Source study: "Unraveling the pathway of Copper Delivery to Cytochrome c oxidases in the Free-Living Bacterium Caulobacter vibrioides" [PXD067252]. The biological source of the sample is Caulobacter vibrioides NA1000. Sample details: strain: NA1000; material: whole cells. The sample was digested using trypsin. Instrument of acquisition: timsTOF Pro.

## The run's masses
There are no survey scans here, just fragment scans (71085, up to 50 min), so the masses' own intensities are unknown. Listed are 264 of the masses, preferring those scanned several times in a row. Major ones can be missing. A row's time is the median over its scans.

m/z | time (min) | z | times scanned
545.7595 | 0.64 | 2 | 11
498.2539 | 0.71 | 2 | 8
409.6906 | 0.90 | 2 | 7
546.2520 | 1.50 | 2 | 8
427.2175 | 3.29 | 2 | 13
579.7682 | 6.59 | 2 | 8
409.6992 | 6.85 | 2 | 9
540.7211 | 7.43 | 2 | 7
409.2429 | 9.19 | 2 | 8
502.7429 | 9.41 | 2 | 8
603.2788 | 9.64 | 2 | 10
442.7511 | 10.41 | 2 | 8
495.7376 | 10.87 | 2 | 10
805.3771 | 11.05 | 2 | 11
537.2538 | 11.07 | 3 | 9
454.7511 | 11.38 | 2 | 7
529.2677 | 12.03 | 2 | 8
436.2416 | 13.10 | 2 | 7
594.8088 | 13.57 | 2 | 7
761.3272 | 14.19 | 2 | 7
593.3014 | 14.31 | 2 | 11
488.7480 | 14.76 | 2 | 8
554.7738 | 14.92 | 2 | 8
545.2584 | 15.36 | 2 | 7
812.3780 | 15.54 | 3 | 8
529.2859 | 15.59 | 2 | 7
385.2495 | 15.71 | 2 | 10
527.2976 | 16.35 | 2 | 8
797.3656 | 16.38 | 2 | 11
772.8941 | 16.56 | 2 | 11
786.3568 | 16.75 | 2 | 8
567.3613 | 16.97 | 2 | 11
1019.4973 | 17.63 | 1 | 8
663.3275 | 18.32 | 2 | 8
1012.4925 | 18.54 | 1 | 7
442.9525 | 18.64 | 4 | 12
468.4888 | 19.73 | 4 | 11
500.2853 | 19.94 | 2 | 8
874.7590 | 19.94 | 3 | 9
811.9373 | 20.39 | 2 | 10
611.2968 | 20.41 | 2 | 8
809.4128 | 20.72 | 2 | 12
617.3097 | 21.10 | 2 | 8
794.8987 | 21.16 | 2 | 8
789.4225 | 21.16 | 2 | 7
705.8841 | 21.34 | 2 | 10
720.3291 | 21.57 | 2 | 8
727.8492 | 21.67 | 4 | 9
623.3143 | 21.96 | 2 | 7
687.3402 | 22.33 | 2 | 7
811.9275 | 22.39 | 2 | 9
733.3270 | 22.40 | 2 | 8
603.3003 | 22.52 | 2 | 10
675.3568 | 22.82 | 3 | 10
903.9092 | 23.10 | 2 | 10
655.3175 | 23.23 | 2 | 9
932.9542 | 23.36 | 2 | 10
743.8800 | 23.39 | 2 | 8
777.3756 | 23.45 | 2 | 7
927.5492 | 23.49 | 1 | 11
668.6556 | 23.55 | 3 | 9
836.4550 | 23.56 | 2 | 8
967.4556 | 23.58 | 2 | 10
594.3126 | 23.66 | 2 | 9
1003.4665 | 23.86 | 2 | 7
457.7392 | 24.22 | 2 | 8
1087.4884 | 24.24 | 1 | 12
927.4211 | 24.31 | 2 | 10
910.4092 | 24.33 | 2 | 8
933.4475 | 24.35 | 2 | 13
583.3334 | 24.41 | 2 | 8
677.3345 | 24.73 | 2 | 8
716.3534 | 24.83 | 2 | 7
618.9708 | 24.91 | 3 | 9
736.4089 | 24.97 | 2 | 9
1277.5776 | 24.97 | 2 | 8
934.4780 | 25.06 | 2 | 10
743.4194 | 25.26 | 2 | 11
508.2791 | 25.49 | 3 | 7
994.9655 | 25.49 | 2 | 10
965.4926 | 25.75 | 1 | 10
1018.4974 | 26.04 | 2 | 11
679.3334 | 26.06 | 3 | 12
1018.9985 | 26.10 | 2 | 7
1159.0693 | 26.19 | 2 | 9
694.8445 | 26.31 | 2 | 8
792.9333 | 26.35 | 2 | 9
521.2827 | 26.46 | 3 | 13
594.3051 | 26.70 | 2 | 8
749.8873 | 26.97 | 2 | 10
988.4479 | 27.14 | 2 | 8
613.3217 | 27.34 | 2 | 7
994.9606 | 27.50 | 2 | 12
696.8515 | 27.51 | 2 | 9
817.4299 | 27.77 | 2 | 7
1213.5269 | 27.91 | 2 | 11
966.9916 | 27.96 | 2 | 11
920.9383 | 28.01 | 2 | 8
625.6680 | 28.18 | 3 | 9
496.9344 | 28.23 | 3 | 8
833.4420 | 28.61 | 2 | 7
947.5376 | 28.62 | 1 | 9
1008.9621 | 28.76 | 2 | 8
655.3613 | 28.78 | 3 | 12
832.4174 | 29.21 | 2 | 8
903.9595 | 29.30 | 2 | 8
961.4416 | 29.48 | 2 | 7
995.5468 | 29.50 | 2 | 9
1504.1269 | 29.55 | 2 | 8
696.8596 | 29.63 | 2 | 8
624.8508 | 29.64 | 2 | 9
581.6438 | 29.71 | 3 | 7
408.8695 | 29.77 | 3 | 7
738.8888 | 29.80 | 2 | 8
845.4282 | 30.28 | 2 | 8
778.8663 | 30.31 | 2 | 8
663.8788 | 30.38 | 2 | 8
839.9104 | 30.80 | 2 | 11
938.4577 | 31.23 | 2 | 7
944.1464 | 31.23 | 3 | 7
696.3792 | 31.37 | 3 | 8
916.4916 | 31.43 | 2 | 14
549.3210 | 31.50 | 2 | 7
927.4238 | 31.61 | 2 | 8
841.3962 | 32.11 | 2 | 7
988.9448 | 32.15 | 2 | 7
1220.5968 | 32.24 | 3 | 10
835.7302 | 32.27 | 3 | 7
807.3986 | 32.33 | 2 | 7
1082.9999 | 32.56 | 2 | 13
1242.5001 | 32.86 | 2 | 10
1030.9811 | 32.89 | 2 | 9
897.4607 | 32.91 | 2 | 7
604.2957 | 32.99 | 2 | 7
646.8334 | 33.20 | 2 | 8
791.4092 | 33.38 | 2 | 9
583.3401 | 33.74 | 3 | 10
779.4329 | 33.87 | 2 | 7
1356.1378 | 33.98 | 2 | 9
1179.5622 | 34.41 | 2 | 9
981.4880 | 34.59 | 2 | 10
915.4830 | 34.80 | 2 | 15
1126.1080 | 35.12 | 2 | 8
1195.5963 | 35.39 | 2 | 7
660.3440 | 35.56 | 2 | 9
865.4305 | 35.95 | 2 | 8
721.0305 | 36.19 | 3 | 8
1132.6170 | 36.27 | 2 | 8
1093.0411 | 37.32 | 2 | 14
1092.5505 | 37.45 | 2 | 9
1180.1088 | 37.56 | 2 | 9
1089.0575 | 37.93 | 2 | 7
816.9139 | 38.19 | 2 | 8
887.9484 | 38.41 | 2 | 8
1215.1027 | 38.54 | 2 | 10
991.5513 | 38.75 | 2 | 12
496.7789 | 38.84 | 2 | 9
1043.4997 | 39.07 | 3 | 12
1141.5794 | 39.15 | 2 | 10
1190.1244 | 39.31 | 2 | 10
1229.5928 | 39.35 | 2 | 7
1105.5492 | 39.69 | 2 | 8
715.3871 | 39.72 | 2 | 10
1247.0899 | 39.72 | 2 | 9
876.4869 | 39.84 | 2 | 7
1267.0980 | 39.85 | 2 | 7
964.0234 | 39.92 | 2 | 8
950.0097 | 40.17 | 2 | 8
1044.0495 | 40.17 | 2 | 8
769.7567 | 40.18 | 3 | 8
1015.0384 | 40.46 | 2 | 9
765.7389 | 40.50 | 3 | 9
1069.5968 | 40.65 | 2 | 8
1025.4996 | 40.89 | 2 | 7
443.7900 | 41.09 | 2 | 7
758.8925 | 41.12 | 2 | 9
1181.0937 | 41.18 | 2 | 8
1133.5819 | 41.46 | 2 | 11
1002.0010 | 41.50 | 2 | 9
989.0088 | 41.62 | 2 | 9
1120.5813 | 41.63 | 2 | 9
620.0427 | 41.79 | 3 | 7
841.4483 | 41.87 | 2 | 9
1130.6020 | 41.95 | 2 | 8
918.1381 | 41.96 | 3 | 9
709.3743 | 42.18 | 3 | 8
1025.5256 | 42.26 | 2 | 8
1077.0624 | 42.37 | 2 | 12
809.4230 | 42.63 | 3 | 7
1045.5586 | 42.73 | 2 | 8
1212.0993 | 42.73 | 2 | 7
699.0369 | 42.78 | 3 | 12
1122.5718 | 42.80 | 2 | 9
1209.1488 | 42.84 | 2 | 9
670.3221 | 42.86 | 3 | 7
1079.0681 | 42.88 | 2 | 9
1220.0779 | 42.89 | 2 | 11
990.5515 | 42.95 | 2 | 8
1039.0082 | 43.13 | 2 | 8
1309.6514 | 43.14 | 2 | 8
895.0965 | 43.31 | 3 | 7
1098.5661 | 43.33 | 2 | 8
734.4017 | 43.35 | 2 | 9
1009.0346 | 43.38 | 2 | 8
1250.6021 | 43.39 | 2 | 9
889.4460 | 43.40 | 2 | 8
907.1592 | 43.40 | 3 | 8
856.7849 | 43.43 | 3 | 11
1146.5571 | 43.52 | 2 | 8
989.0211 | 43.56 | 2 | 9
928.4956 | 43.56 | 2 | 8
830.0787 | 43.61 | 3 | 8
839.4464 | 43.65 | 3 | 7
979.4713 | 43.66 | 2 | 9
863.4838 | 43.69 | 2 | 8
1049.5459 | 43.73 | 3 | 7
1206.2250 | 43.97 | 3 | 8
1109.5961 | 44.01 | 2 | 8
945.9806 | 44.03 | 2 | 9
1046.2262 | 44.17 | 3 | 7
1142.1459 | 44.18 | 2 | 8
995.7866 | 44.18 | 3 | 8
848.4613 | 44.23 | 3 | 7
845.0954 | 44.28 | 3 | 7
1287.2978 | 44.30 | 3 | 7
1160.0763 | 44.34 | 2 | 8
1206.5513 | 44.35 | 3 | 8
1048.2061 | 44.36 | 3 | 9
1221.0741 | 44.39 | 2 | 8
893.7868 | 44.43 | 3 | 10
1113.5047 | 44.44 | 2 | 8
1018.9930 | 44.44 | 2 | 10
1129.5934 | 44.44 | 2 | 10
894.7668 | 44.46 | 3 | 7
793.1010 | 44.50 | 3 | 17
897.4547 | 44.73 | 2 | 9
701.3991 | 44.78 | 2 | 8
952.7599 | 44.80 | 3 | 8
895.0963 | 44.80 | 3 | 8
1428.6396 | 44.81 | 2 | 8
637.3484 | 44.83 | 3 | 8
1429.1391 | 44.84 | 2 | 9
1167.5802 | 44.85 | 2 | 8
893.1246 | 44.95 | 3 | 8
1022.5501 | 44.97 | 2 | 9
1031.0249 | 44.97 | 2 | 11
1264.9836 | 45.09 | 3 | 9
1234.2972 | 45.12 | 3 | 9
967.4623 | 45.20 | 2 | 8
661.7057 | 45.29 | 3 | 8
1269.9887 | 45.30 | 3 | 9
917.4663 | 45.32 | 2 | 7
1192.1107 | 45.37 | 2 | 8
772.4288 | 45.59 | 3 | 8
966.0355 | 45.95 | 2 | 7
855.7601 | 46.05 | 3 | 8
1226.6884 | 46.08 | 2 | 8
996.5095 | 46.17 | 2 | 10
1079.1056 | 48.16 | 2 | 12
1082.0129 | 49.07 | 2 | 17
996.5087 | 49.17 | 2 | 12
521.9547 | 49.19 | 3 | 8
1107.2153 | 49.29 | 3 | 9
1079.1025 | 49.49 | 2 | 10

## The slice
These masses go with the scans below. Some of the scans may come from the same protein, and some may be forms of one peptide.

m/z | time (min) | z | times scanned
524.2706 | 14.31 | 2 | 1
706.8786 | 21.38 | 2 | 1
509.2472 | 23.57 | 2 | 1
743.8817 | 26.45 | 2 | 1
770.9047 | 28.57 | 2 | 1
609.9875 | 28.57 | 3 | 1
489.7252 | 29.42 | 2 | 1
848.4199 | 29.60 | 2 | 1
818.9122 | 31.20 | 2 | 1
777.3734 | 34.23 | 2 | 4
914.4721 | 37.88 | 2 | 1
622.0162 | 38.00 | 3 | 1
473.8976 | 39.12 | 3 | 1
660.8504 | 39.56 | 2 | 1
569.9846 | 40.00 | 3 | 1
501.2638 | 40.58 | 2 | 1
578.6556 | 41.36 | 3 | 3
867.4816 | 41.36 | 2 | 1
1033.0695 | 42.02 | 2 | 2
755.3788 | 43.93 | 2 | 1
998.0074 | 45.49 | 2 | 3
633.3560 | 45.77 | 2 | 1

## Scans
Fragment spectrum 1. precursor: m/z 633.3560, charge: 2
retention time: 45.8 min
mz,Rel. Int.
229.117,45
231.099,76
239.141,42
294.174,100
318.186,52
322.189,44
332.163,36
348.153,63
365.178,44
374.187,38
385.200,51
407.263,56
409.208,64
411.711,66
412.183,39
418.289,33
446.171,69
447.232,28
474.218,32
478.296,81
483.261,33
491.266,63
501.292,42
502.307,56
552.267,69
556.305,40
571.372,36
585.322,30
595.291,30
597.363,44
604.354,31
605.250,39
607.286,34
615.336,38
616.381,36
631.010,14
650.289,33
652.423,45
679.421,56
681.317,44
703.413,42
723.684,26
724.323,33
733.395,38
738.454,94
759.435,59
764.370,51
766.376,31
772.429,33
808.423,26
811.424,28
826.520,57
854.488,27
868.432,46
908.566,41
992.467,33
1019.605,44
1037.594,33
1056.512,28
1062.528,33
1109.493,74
Ranking:
#1 VEEGIFLALFK, 0.75
Ions assigned: 229.117: b(2)+, 407.263: y(3)+, 478.296: y(4)+, 738.454: y(6)+, 908.566: y(8)+, 1019.605: y(9)-H2O+, 1037.594: y(9)+

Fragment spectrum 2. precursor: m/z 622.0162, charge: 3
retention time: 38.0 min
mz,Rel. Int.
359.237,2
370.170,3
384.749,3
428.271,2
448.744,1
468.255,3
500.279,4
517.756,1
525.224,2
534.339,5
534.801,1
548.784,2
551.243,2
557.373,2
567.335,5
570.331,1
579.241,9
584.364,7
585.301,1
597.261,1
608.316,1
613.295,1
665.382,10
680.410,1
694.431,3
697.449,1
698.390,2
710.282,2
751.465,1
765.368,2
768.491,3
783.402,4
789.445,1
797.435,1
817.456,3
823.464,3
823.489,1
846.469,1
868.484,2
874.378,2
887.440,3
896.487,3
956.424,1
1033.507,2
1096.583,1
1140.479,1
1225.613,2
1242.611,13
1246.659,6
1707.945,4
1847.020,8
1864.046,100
Ranking:
#1 RTEIPEGLAEALGVRPR, 0.99
Ions assigned: 370.170: b(3)-NH3+, 384.749: y(7)++, 428.271: y(3)+, 448.744: b(8)++, 500.279: b(4)+, 548.784: b(10)++, 567.335: y(5)-NH3+, 584.364: y(5)+, 680.410: y(6)-NH3+, 697.449: y(6)+, 751.465: y(7)-NH3+, 768.491: y(7)+, 783.402: b(7)+, 896.487: b(8)+, 1096.583: b(10)+, 1707.945: y(16)+, 1864.046: parent+

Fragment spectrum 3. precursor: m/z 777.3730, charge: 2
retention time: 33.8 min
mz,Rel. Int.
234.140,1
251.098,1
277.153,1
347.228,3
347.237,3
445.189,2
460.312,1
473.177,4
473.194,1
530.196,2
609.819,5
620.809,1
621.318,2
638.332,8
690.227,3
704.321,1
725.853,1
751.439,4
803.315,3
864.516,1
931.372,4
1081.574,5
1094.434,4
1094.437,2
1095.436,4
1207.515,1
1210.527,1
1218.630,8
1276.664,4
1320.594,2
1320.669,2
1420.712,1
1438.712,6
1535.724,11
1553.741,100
Ranking:
#1 DYGHGC[+57.0215]LGAYIISK, 0.99
Ions assigned: 251.098: a(2)+, 347.228: y(3)+, 460.312: y(4)+, 473.177: b(4)+, 530.196: b(5)+, 609.819: y(11)++, 638.332: y(12)++, 690.227: b(6)+, 704.321: b(13)++, 751.439: y(7)+, 803.315: b(7)+, 864.516: y(8)+, 931.372: b(9)+, 1081.574: y(10)+, 1094.437: b(10)+, 1207.515: b(11)+, 1218.630: y(11)+, 1320.594: b(12)+, 1420.712: y(13)-H2O+, 1438.712: y(13)+, 1553.741: parent+

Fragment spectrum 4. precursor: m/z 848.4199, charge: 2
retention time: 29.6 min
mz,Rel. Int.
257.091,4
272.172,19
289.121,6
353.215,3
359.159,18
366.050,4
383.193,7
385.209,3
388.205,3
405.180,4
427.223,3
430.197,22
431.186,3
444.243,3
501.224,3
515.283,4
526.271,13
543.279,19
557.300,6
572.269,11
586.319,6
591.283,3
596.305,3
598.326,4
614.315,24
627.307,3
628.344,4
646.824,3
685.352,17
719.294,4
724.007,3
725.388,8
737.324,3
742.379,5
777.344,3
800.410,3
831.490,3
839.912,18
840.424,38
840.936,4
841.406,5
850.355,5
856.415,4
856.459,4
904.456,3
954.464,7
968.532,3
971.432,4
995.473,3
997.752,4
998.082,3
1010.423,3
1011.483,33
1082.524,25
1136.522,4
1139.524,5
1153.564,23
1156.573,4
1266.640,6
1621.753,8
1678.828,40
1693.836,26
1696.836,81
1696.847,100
Ranking:
#1 AASEALAAGNDPAGLDPR, 0.99
Ions assigned: 272.172: y(2)+, 359.159: b(4)+, 383.193: int(GLDP), 385.209: int(EALA), 430.197: b(5)+, 515.283: a(6)+, 543.279: b(6)+, 557.300: y(5)+, 586.319: a(7)+, 596.305: b(7)-H2O+, 614.315: b(7)+, 628.344: y(6)+, 685.352: b(8)+, 725.388: y(7)+, 742.379: b(9)+, 839.912: parent-NH3++, 840.424: y(8)+, 856.415: b(10)+, 954.464: y(9)+, 971.432: b(11)+, 1011.483: y(10)+, 1082.524: y(11)+, 1136.522: y(12)-NH3+, 1139.524: b(13)+, 1153.564: y(12)+, 1266.640: y(13)+

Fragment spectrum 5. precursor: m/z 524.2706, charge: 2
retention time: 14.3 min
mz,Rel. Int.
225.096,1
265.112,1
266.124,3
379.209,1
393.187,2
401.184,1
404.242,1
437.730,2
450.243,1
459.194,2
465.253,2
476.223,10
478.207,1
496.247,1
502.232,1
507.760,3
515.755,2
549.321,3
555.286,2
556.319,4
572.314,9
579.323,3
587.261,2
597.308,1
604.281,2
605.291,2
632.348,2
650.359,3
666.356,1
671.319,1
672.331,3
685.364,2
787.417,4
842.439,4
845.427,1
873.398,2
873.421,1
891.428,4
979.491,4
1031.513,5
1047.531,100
Ranking:
#1 RFGDQPTAR, 0.99
Ions assigned: 459.194: b(4)-NH3+, 476.223: b(4)+, 515.755: parent-NH3++, 555.286: y(5)-NH3+, 572.314: y(5)+, 587.261: b(5)-NH3+, 604.281: b(5)+, 845.427: a(8)+, 873.421: b(8)+, 891.428: y(8)+, 1047.531: parent+

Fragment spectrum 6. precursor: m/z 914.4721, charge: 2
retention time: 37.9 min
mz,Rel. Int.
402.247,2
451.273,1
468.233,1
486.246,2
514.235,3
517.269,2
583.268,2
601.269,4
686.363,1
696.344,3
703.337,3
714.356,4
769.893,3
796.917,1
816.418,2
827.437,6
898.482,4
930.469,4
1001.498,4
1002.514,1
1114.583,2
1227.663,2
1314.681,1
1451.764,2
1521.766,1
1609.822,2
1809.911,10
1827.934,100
Ranking:
#1 AFASHSLLANIGEDVAGR, 0.99
Ions assigned: 402.247: y(4)+, 486.246: a(5)+, 514.235: b(5)+, 517.269: y(5)+, 583.268: b(6)-H2O+, 601.269: b(6)+, 686.363: a(7)+, 696.344: b(7)-H2O+, 703.337: y(7)+, 714.356: b(7)+, 769.893: y(15)++, 796.917: y(16)-NH3++, 816.418: y(8)+, 827.437: b(8)+, 898.482: b(9)+, 930.469: y(9)+, 1001.498: y(10)+, 1114.583: y(11)+, 1227.663: y(12)+, 1314.681: y(13)+, 1451.764: y(14)+, 1521.766: y(15)-NH3+, 1609.822: y(16)+, 1827.934: parent+

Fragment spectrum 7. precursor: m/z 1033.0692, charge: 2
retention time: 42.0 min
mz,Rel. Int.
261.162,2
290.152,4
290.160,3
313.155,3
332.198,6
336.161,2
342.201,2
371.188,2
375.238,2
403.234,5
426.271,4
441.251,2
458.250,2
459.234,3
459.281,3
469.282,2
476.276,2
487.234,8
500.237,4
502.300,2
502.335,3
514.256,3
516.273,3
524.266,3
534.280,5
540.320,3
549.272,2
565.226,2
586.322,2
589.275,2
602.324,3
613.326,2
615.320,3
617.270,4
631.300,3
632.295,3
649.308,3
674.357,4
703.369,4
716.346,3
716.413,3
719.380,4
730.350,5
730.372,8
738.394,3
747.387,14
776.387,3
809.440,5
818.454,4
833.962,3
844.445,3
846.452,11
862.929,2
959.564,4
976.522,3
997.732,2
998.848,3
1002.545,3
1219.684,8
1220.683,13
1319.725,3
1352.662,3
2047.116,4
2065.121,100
Ranking:
#1 IFAAMNVVPVLTAHPTEVR, 0.98
Ions assigned: 261.162: b(2)+, 290.152: int(FAA), 332.198: b(3)+, 375.238: a(4)+, 403.234: b(4)+, 516.273: b(5)-H2O+, 534.280: b(5)+, 631.300: b(6)-NH3+, 730.350: b(7)-NH3+, 738.394: y(6)+, 747.387: b(7)+, 809.440: y(7)+, 846.452: b(8)+, 976.522: y(18)++, 1219.684: y(11)+

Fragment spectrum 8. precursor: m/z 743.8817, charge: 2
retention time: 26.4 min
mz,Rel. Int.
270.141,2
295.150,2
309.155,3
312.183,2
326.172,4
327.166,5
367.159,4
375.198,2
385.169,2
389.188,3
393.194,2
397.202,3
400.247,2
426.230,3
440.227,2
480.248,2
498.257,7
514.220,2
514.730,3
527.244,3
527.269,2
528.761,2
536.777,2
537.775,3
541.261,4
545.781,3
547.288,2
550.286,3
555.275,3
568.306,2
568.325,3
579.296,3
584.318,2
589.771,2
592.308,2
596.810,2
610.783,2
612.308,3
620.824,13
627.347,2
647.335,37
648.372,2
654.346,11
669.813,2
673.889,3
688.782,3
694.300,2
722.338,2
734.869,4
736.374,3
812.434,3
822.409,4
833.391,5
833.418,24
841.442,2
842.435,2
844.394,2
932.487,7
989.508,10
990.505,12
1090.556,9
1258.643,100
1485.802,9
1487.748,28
Ranking: unknown

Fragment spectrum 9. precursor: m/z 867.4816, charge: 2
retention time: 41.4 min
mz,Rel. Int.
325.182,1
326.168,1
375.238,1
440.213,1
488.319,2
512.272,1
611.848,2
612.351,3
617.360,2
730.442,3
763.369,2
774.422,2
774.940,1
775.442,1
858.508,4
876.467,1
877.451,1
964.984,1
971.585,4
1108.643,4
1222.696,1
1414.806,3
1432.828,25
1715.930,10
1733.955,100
Ranking:
#1 SVDPLNHLQLELLSR, 0.99
Ions assigned: 375.238: y(3)+, 440.213: int(DPLN), 488.319: y(4)+, 512.272: b(5)+, 611.848: y(10)++, 612.351: y(10)++ 13C, 617.360: y(5)+, 730.442: y(6)+, 763.369: b(7)+, 774.422: y(13)++, 858.508: y(7)+, 876.467: b(8)+, 971.585: y(8)+, 1108.643: y(9)+, 1222.696: y(10)+, 1414.806: y(12)-H2O+, 1432.828: y(12)+, 1733.955: parent+

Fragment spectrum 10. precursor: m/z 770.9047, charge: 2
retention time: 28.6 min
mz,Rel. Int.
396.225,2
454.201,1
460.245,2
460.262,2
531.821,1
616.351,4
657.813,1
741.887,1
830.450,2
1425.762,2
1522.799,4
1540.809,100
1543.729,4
Ranking:
#1 NPALSIDVDRPTSR, 0.90
Ions assigned: 396.225: b(4)+, 460.245: y(4)+, 616.351: y(5)+, 830.450: y(7)+, 1540.809: parent+

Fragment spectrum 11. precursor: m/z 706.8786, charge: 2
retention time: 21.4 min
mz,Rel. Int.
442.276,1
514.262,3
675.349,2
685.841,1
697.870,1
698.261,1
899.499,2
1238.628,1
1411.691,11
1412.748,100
Ranking:
#1 LERDPVITQADR, 0.60
Ions assigned: 514.262: b(4)+, 697.870: parent-H2O++, 899.499: y(8)+, 1238.628: b(11)+, 1412.748: parent+

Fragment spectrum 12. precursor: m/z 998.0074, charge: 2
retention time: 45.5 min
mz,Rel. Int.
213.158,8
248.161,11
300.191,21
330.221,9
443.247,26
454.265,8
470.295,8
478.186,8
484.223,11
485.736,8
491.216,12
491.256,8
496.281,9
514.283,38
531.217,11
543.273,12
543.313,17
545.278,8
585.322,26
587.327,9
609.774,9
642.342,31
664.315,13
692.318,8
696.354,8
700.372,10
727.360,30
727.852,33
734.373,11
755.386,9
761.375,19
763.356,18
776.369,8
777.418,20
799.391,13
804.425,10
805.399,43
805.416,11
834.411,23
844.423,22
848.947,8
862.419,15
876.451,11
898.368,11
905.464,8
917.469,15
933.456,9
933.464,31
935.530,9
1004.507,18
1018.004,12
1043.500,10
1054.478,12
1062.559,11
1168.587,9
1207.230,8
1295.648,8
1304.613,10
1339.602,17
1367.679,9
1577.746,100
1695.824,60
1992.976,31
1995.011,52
Ranking:
#1 ETLVAQGYAAGYDLSGVLPA, 0.90
Ions assigned: 300.191: y(3)+, 443.247: b(4)+, 496.281: b(5)-H2O+, 514.283: b(5)+, 543.313: y(6)+, 642.342: b(6)+, 844.423: b(8)-H2O+, 862.419: b(8)+, 905.464: a(9)+, 933.464: b(9)+, 1004.507: b(10)+, 1043.500: b(11)-H2O+, 1062.559: y(11)+, 1339.602: b(13)+, 1695.824: b(17)+, 1995.011: parent+

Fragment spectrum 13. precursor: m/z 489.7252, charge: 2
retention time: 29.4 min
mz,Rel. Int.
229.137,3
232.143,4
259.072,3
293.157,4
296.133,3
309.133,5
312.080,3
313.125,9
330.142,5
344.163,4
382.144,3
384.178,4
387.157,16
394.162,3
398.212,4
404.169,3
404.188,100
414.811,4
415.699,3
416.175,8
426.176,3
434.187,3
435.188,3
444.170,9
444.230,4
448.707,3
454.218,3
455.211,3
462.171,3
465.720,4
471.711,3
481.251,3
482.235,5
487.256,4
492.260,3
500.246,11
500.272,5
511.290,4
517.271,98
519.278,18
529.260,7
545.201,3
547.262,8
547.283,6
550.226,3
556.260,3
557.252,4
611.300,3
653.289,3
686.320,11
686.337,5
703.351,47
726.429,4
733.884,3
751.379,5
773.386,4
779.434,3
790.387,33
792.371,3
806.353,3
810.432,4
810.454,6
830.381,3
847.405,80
Ranking:
#1 MGSWLGGDR, 0.99
Ions assigned: 330.142: y(3)-NH3+, 404.188: y(4)+, 444.170: b(4)-H2O+, 500.246: y(5)-NH3+, 517.271: y(5)+, 557.252: b(5)-H2O+, 686.320: y(6)-NH3+, 703.351: y(6)+, 790.387: y(7)+, 830.381: y(8)-NH3+, 847.405: y(8)+

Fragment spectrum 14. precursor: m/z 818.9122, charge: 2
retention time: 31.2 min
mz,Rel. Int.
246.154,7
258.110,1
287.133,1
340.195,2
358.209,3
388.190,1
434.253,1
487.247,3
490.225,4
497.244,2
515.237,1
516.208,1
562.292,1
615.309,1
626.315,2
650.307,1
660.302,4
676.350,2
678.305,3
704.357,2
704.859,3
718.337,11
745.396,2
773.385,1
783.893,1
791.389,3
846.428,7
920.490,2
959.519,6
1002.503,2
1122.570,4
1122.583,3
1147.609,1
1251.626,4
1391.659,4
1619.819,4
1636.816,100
Ranking:
#1 AGTGVEYLKLDEDAR, 0.99
Ions assigned: 246.154: y(2)+, 287.133: b(4)+, 487.247: a(6)+, 490.225: y(4)+, 497.244: b(6)-H2O+, 515.237: b(6)+, 626.315: y(10)++, 660.302: b(7)-H2O+, 678.305: b(7)+, 704.357: y(12)++, 718.337: y(6)+, 773.385: b(8)-H2O+, 791.389: b(8)+, 846.428: y(7)+, 959.519: y(8)+, 1122.583: y(9)+, 1147.609: b(11)+, 1251.626: y(10)+, 1391.659: b(13)+, 1636.816: parent+

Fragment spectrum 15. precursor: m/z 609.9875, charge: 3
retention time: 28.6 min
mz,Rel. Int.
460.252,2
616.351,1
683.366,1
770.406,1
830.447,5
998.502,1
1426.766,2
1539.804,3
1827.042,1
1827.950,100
Against scan 10, this peptide measures about 287.15 Da heavier. Shared peaks include scan 10's y(4)+, y(5)+ and y(7)+. Moved by the same mass: that scan's b(4)+ to 683.366 (b(6)+ here).
Ranking:
#1 MRNPALSIDVDRPTSR, 0.90
Ions assigned: 460.252: y(4)+, 616.351: y(5)+, 683.366: b(6)+, 830.447: y(7)+, 998.502: b(9)+, 1426.766: y(13)+, 1827.950: parent+

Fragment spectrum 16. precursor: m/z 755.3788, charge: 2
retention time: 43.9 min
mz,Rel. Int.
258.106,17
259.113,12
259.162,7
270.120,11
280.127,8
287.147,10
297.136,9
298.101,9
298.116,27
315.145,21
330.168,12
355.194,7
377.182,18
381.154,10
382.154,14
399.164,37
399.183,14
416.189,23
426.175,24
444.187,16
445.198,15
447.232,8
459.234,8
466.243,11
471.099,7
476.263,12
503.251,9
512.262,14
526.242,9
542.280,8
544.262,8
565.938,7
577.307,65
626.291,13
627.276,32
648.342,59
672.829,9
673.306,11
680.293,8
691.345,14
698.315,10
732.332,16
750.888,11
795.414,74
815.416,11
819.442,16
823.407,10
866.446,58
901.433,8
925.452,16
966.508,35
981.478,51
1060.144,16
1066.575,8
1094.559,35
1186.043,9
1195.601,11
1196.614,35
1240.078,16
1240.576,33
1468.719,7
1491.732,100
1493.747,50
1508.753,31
Ranking:
#1 QWTIDAFATGPFR, 0.99
Ions assigned: 287.147: a(2)+, 297.136: b(2)-H2O+, 298.116: b(2)-NH3+, 315.145: b(2)+, 377.182: int(FATG), 399.164: b(3)-NH3+, 416.189: b(3)+, 459.234: y(4)-NH3+, 476.263: y(4)+, 577.307: y(5)+, 626.291: b(5)-H2O+, 627.276: b(5)-NH3+, 648.342: y(6)+, 691.345: y(12)++, 698.315: b(6)-NH3+, 795.414: y(7)+, 866.446: y(8)+, 981.478: y(9)+, 1094.559: y(10)+, 1195.601: y(11)+

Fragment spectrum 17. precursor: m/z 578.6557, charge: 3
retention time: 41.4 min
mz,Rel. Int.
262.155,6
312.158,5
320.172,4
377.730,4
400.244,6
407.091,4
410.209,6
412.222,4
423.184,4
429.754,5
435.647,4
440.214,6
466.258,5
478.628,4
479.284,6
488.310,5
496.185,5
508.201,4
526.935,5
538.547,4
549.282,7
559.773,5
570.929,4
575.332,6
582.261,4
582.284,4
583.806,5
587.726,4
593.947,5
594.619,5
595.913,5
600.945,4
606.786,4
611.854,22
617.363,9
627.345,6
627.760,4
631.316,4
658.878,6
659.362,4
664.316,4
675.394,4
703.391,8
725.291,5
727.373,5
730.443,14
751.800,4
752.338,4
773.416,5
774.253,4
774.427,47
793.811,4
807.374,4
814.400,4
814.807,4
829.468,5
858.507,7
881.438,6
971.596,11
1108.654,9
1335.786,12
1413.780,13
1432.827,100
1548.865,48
The same neutral mass as scan 9, at another charge and at about the same time. Recurring here: scan 9's y(5)+, y(6)+, y(7)+, y(8)+, y(9)+, y(10)++, y(12)+ and y(13)++.
Ranking:
#1 SVDPLNHLQLELLSR, 0.99
Ions assigned: 262.155: y(2)+, 312.158: int(VDP), 429.754: y(7)++, 440.214: int(DPLN), 488.310: y(4)+, 575.332: int(PLNHL), 611.854: y(10)++, 617.363: y(5)+, 703.391: int(PLNHLQ), 730.443: y(6)+, 774.427: y(13)++, 858.507: y(7)+, 971.596: y(8)+, 1108.654: y(9)+, 1335.786: y(11)+, 1432.827: y(12)+

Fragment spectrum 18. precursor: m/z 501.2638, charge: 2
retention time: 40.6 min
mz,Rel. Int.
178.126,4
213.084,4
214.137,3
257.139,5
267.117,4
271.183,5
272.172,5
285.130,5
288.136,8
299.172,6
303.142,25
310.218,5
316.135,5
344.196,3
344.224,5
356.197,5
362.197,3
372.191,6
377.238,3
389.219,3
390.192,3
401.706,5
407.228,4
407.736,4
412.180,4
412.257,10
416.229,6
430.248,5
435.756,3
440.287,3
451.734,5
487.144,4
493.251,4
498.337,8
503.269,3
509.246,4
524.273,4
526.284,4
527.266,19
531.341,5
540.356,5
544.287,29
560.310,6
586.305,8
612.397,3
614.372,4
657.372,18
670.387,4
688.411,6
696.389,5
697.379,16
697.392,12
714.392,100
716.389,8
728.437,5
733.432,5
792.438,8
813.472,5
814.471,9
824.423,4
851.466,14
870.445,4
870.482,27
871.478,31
Ranking:
#1 MGVGLQLFH, 0.99
Ions assigned: 288.136: b(3)+, 299.172: int(GLQ), 303.142: y(2)+, 389.219: int(QLF), 407.228: y(7)++, 412.257: int(GLQL), 416.229: y(3)+, 527.266: y(4)-NH3+, 544.287: y(4)+, 586.305: b(6)+, 657.372: y(5)+, 697.379: y(6)-NH3+, 714.392: y(6)+, 813.472: y(7)+, 870.482: y(8)+

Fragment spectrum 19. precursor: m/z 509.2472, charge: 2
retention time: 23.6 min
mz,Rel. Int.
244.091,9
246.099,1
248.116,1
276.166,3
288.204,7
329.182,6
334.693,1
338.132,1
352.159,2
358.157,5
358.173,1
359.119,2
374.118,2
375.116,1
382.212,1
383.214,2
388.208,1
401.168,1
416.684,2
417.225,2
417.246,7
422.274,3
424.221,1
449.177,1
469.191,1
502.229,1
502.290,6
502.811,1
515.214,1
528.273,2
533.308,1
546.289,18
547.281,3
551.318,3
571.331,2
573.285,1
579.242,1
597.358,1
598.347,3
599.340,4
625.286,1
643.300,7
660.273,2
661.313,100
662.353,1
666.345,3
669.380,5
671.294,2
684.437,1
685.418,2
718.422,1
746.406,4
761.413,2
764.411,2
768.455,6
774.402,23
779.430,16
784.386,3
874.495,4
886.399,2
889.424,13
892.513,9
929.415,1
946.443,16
Ranking:
#1 AGDIDEELR, 0.99
Ions assigned: 244.091: b(3)+, 288.204: y(2)+, 374.118: int(DEE), 401.168: int(GDID), 417.246: y(3)+, 528.273: y(4)-H2O+, 546.289: y(4)+, 643.300: y(5)-H2O+, 661.313: y(5)+, 774.402: y(6)+, 889.424: y(7)+, 929.415: y(8)-NH3+, 946.443: y(8)+

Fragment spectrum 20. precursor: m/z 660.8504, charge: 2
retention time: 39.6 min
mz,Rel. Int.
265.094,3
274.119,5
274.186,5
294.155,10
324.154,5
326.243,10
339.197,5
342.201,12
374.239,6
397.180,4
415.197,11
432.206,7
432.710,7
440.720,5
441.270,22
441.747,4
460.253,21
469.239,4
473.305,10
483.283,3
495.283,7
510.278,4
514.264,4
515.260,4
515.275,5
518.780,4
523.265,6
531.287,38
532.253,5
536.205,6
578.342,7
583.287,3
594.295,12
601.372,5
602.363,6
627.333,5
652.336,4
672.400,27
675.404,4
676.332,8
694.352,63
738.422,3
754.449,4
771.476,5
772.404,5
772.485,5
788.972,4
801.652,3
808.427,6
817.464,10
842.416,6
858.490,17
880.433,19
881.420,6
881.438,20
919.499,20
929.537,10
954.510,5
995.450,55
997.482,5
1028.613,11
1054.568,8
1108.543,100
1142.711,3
Ranking:
#1 VILDWYAGEVR, 0.99
Ions assigned: 274.186: y(2)+, 326.243: b(3)+, 342.201: int(ILD), 415.197: int(LDW), 432.206: y(7)-NH3++, 432.710: y(7)-NH3++ 13C, 440.720: y(7)++, 441.270: b(4)+, 460.253: y(4)+, 514.264: y(5)-NH3+, 531.287: y(5)+, 652.336: parent-NH3++, 676.332: y(6)-H2O+, 694.352: y(6)+, 772.404: b(6)-H2O+, 880.433: y(7)+, 881.438: y(7)+ 13C, 995.450: y(8)+, 1108.543: y(9)+
Likely also present: FTTGAVGHALVASVAQVNLK, 3+, precursor 661.70. Ions: 374.239: y(3)+, 473.305: y(4)+, 672.400: y(6)+, 771.476: y(7)+, 842.416: b(9)+, 929.537: y(9)+, 1028.613: y(10)+, 1054.568: b(11)+

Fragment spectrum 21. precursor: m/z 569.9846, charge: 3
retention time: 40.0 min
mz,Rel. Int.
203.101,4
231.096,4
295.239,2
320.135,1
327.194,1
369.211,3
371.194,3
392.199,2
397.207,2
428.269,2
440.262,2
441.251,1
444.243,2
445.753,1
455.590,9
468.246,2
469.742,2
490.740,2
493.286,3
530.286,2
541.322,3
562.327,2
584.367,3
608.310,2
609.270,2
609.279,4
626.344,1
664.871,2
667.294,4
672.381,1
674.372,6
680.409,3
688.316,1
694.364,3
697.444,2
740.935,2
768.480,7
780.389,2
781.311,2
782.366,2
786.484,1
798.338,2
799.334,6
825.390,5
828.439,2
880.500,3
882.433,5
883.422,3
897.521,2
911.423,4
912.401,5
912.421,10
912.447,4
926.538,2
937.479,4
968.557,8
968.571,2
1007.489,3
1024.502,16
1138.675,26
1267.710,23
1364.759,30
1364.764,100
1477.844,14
Relative to scan 2, the neutral mass is about 156.09 Da lighter. Recurring here: that scan's y(3)+, y(5)+, y(6)+ and y(7)+.
Ranking:
#1 TEIPEGLAEALGVRPR, 0.99
Ions assigned: 203.101: a(2)+, 231.096: b(2)+, 397.207: int(IPEG), 428.269: y(3)+, 440.262: y(8)-H2O++, 455.590: y(13)+++, 468.246: int(PEGLA), 493.286: y(14)+++, 541.322: y(10)++, 584.367: y(5)+, 609.279: b(6)-H2O+, 674.372: y(13)-NH3++, 680.409: y(6)-NH3+, 697.444: y(6)+, 768.480: y(7)+, 880.500: y(8)-NH3+, 897.521: y(8)+, 968.557: y(9)+, 1138.675: y(11)+, 1267.710: y(12)+, 1364.764: y(13)+, 1477.844: y(14)+

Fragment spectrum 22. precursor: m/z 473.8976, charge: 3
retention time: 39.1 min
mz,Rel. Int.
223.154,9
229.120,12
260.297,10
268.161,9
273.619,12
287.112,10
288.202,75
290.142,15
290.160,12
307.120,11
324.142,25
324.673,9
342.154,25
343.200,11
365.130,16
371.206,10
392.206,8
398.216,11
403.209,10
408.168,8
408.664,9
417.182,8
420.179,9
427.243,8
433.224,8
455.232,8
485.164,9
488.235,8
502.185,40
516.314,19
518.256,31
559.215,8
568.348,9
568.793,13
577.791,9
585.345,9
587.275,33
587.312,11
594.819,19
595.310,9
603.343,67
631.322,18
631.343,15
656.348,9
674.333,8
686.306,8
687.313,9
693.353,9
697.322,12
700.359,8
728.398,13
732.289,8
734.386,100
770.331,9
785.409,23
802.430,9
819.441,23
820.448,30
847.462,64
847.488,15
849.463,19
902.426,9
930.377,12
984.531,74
Ranking:
#1 AC[+57.0215]GFHLMSLDLR, 0.99
Ions assigned: 287.112: b(5)++, 288.202: y(2)+, 342.154: int(GFH), 398.216: int(FHL), 502.185: int(C[+57.0215]GFH), 516.314: y(4)+, 594.819: y(10)++, 603.343: y(5)+, 686.306: b(6)+, 734.386: y(6)+, 847.462: y(7)+, 984.531: y(8)+

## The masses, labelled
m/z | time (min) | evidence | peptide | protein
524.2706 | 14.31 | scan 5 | RFGDQPTAR | ppc
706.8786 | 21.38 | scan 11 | LERDPVITQADR (uncertain) | sdpA, if the peptide is right
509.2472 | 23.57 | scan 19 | AGDIDEELR | ppc
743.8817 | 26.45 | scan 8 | no label | -
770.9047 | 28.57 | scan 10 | NPALSIDVDRPTSR | ppc
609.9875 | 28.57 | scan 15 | MRNPALSIDVDRPTSR | ppc
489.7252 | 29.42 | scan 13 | MGSWLGGDR | ppc
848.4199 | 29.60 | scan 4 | AASEALAAGNDPAGLDPR | Phosphatidylglycerophosphate synthase (A0A0H3C8X4)
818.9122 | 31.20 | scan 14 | AGTGVEYLKLDEDAR | ppc
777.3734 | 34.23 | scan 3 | DYGHGC[+57.0215]LGAYIISK | ppc
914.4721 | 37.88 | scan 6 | AFASHSLLANIGEDVAGR | ppc
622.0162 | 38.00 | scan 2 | RTEIPEGLAEALGVRPR | CC_3221
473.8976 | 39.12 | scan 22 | AC[+57.0215]GFHLMSLDLR | ppc
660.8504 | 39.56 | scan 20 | VILDWYAGEVR | ppc
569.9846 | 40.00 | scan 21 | TEIPEGLAEALGVRPR | CC_3221
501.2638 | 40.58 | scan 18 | MGVGLQLFH | ppc
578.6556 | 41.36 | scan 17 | SVDPLNHLQLELLSR | ppc
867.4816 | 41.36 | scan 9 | SVDPLNHLQLELLSR | ppc
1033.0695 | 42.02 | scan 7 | IFAAMNVVPVLTAHPTEVR | ppc
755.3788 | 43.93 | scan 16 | QWTIDAFATGPFR | CC_3221
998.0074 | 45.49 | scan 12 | ETLVAQGYAAGYDLSGVLPA | Phosphatase (A0A0H3C6T6)
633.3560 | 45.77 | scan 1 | VEEGIFLALFK (uncertain) | Phosphatidylglycerophosphate synthase (A0A0H3C8X4), if the peptide is right

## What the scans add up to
- Scans 2, 16 and 21: 3 peptides of Uncharacterized isomerase CC_3221 (CC_3221, Q9A3I3). These scans cover residues 3-15 and 123-139 of its 275 residues.
- Scans 3, 5, 6, 7, 9, 10, 13, 14, 15, 17, 18, 19, 20 and 22: 13 peptides of Phosphoenolpyruvate carboxylase (ppc, Q9A871). These scans cover residues 1-16, 83-100, 138-156, 252-260, 281-291, 403-414, 431-445, 486-499, 603-611, 652-660, 866-880 and 883-891 of its 909 residues.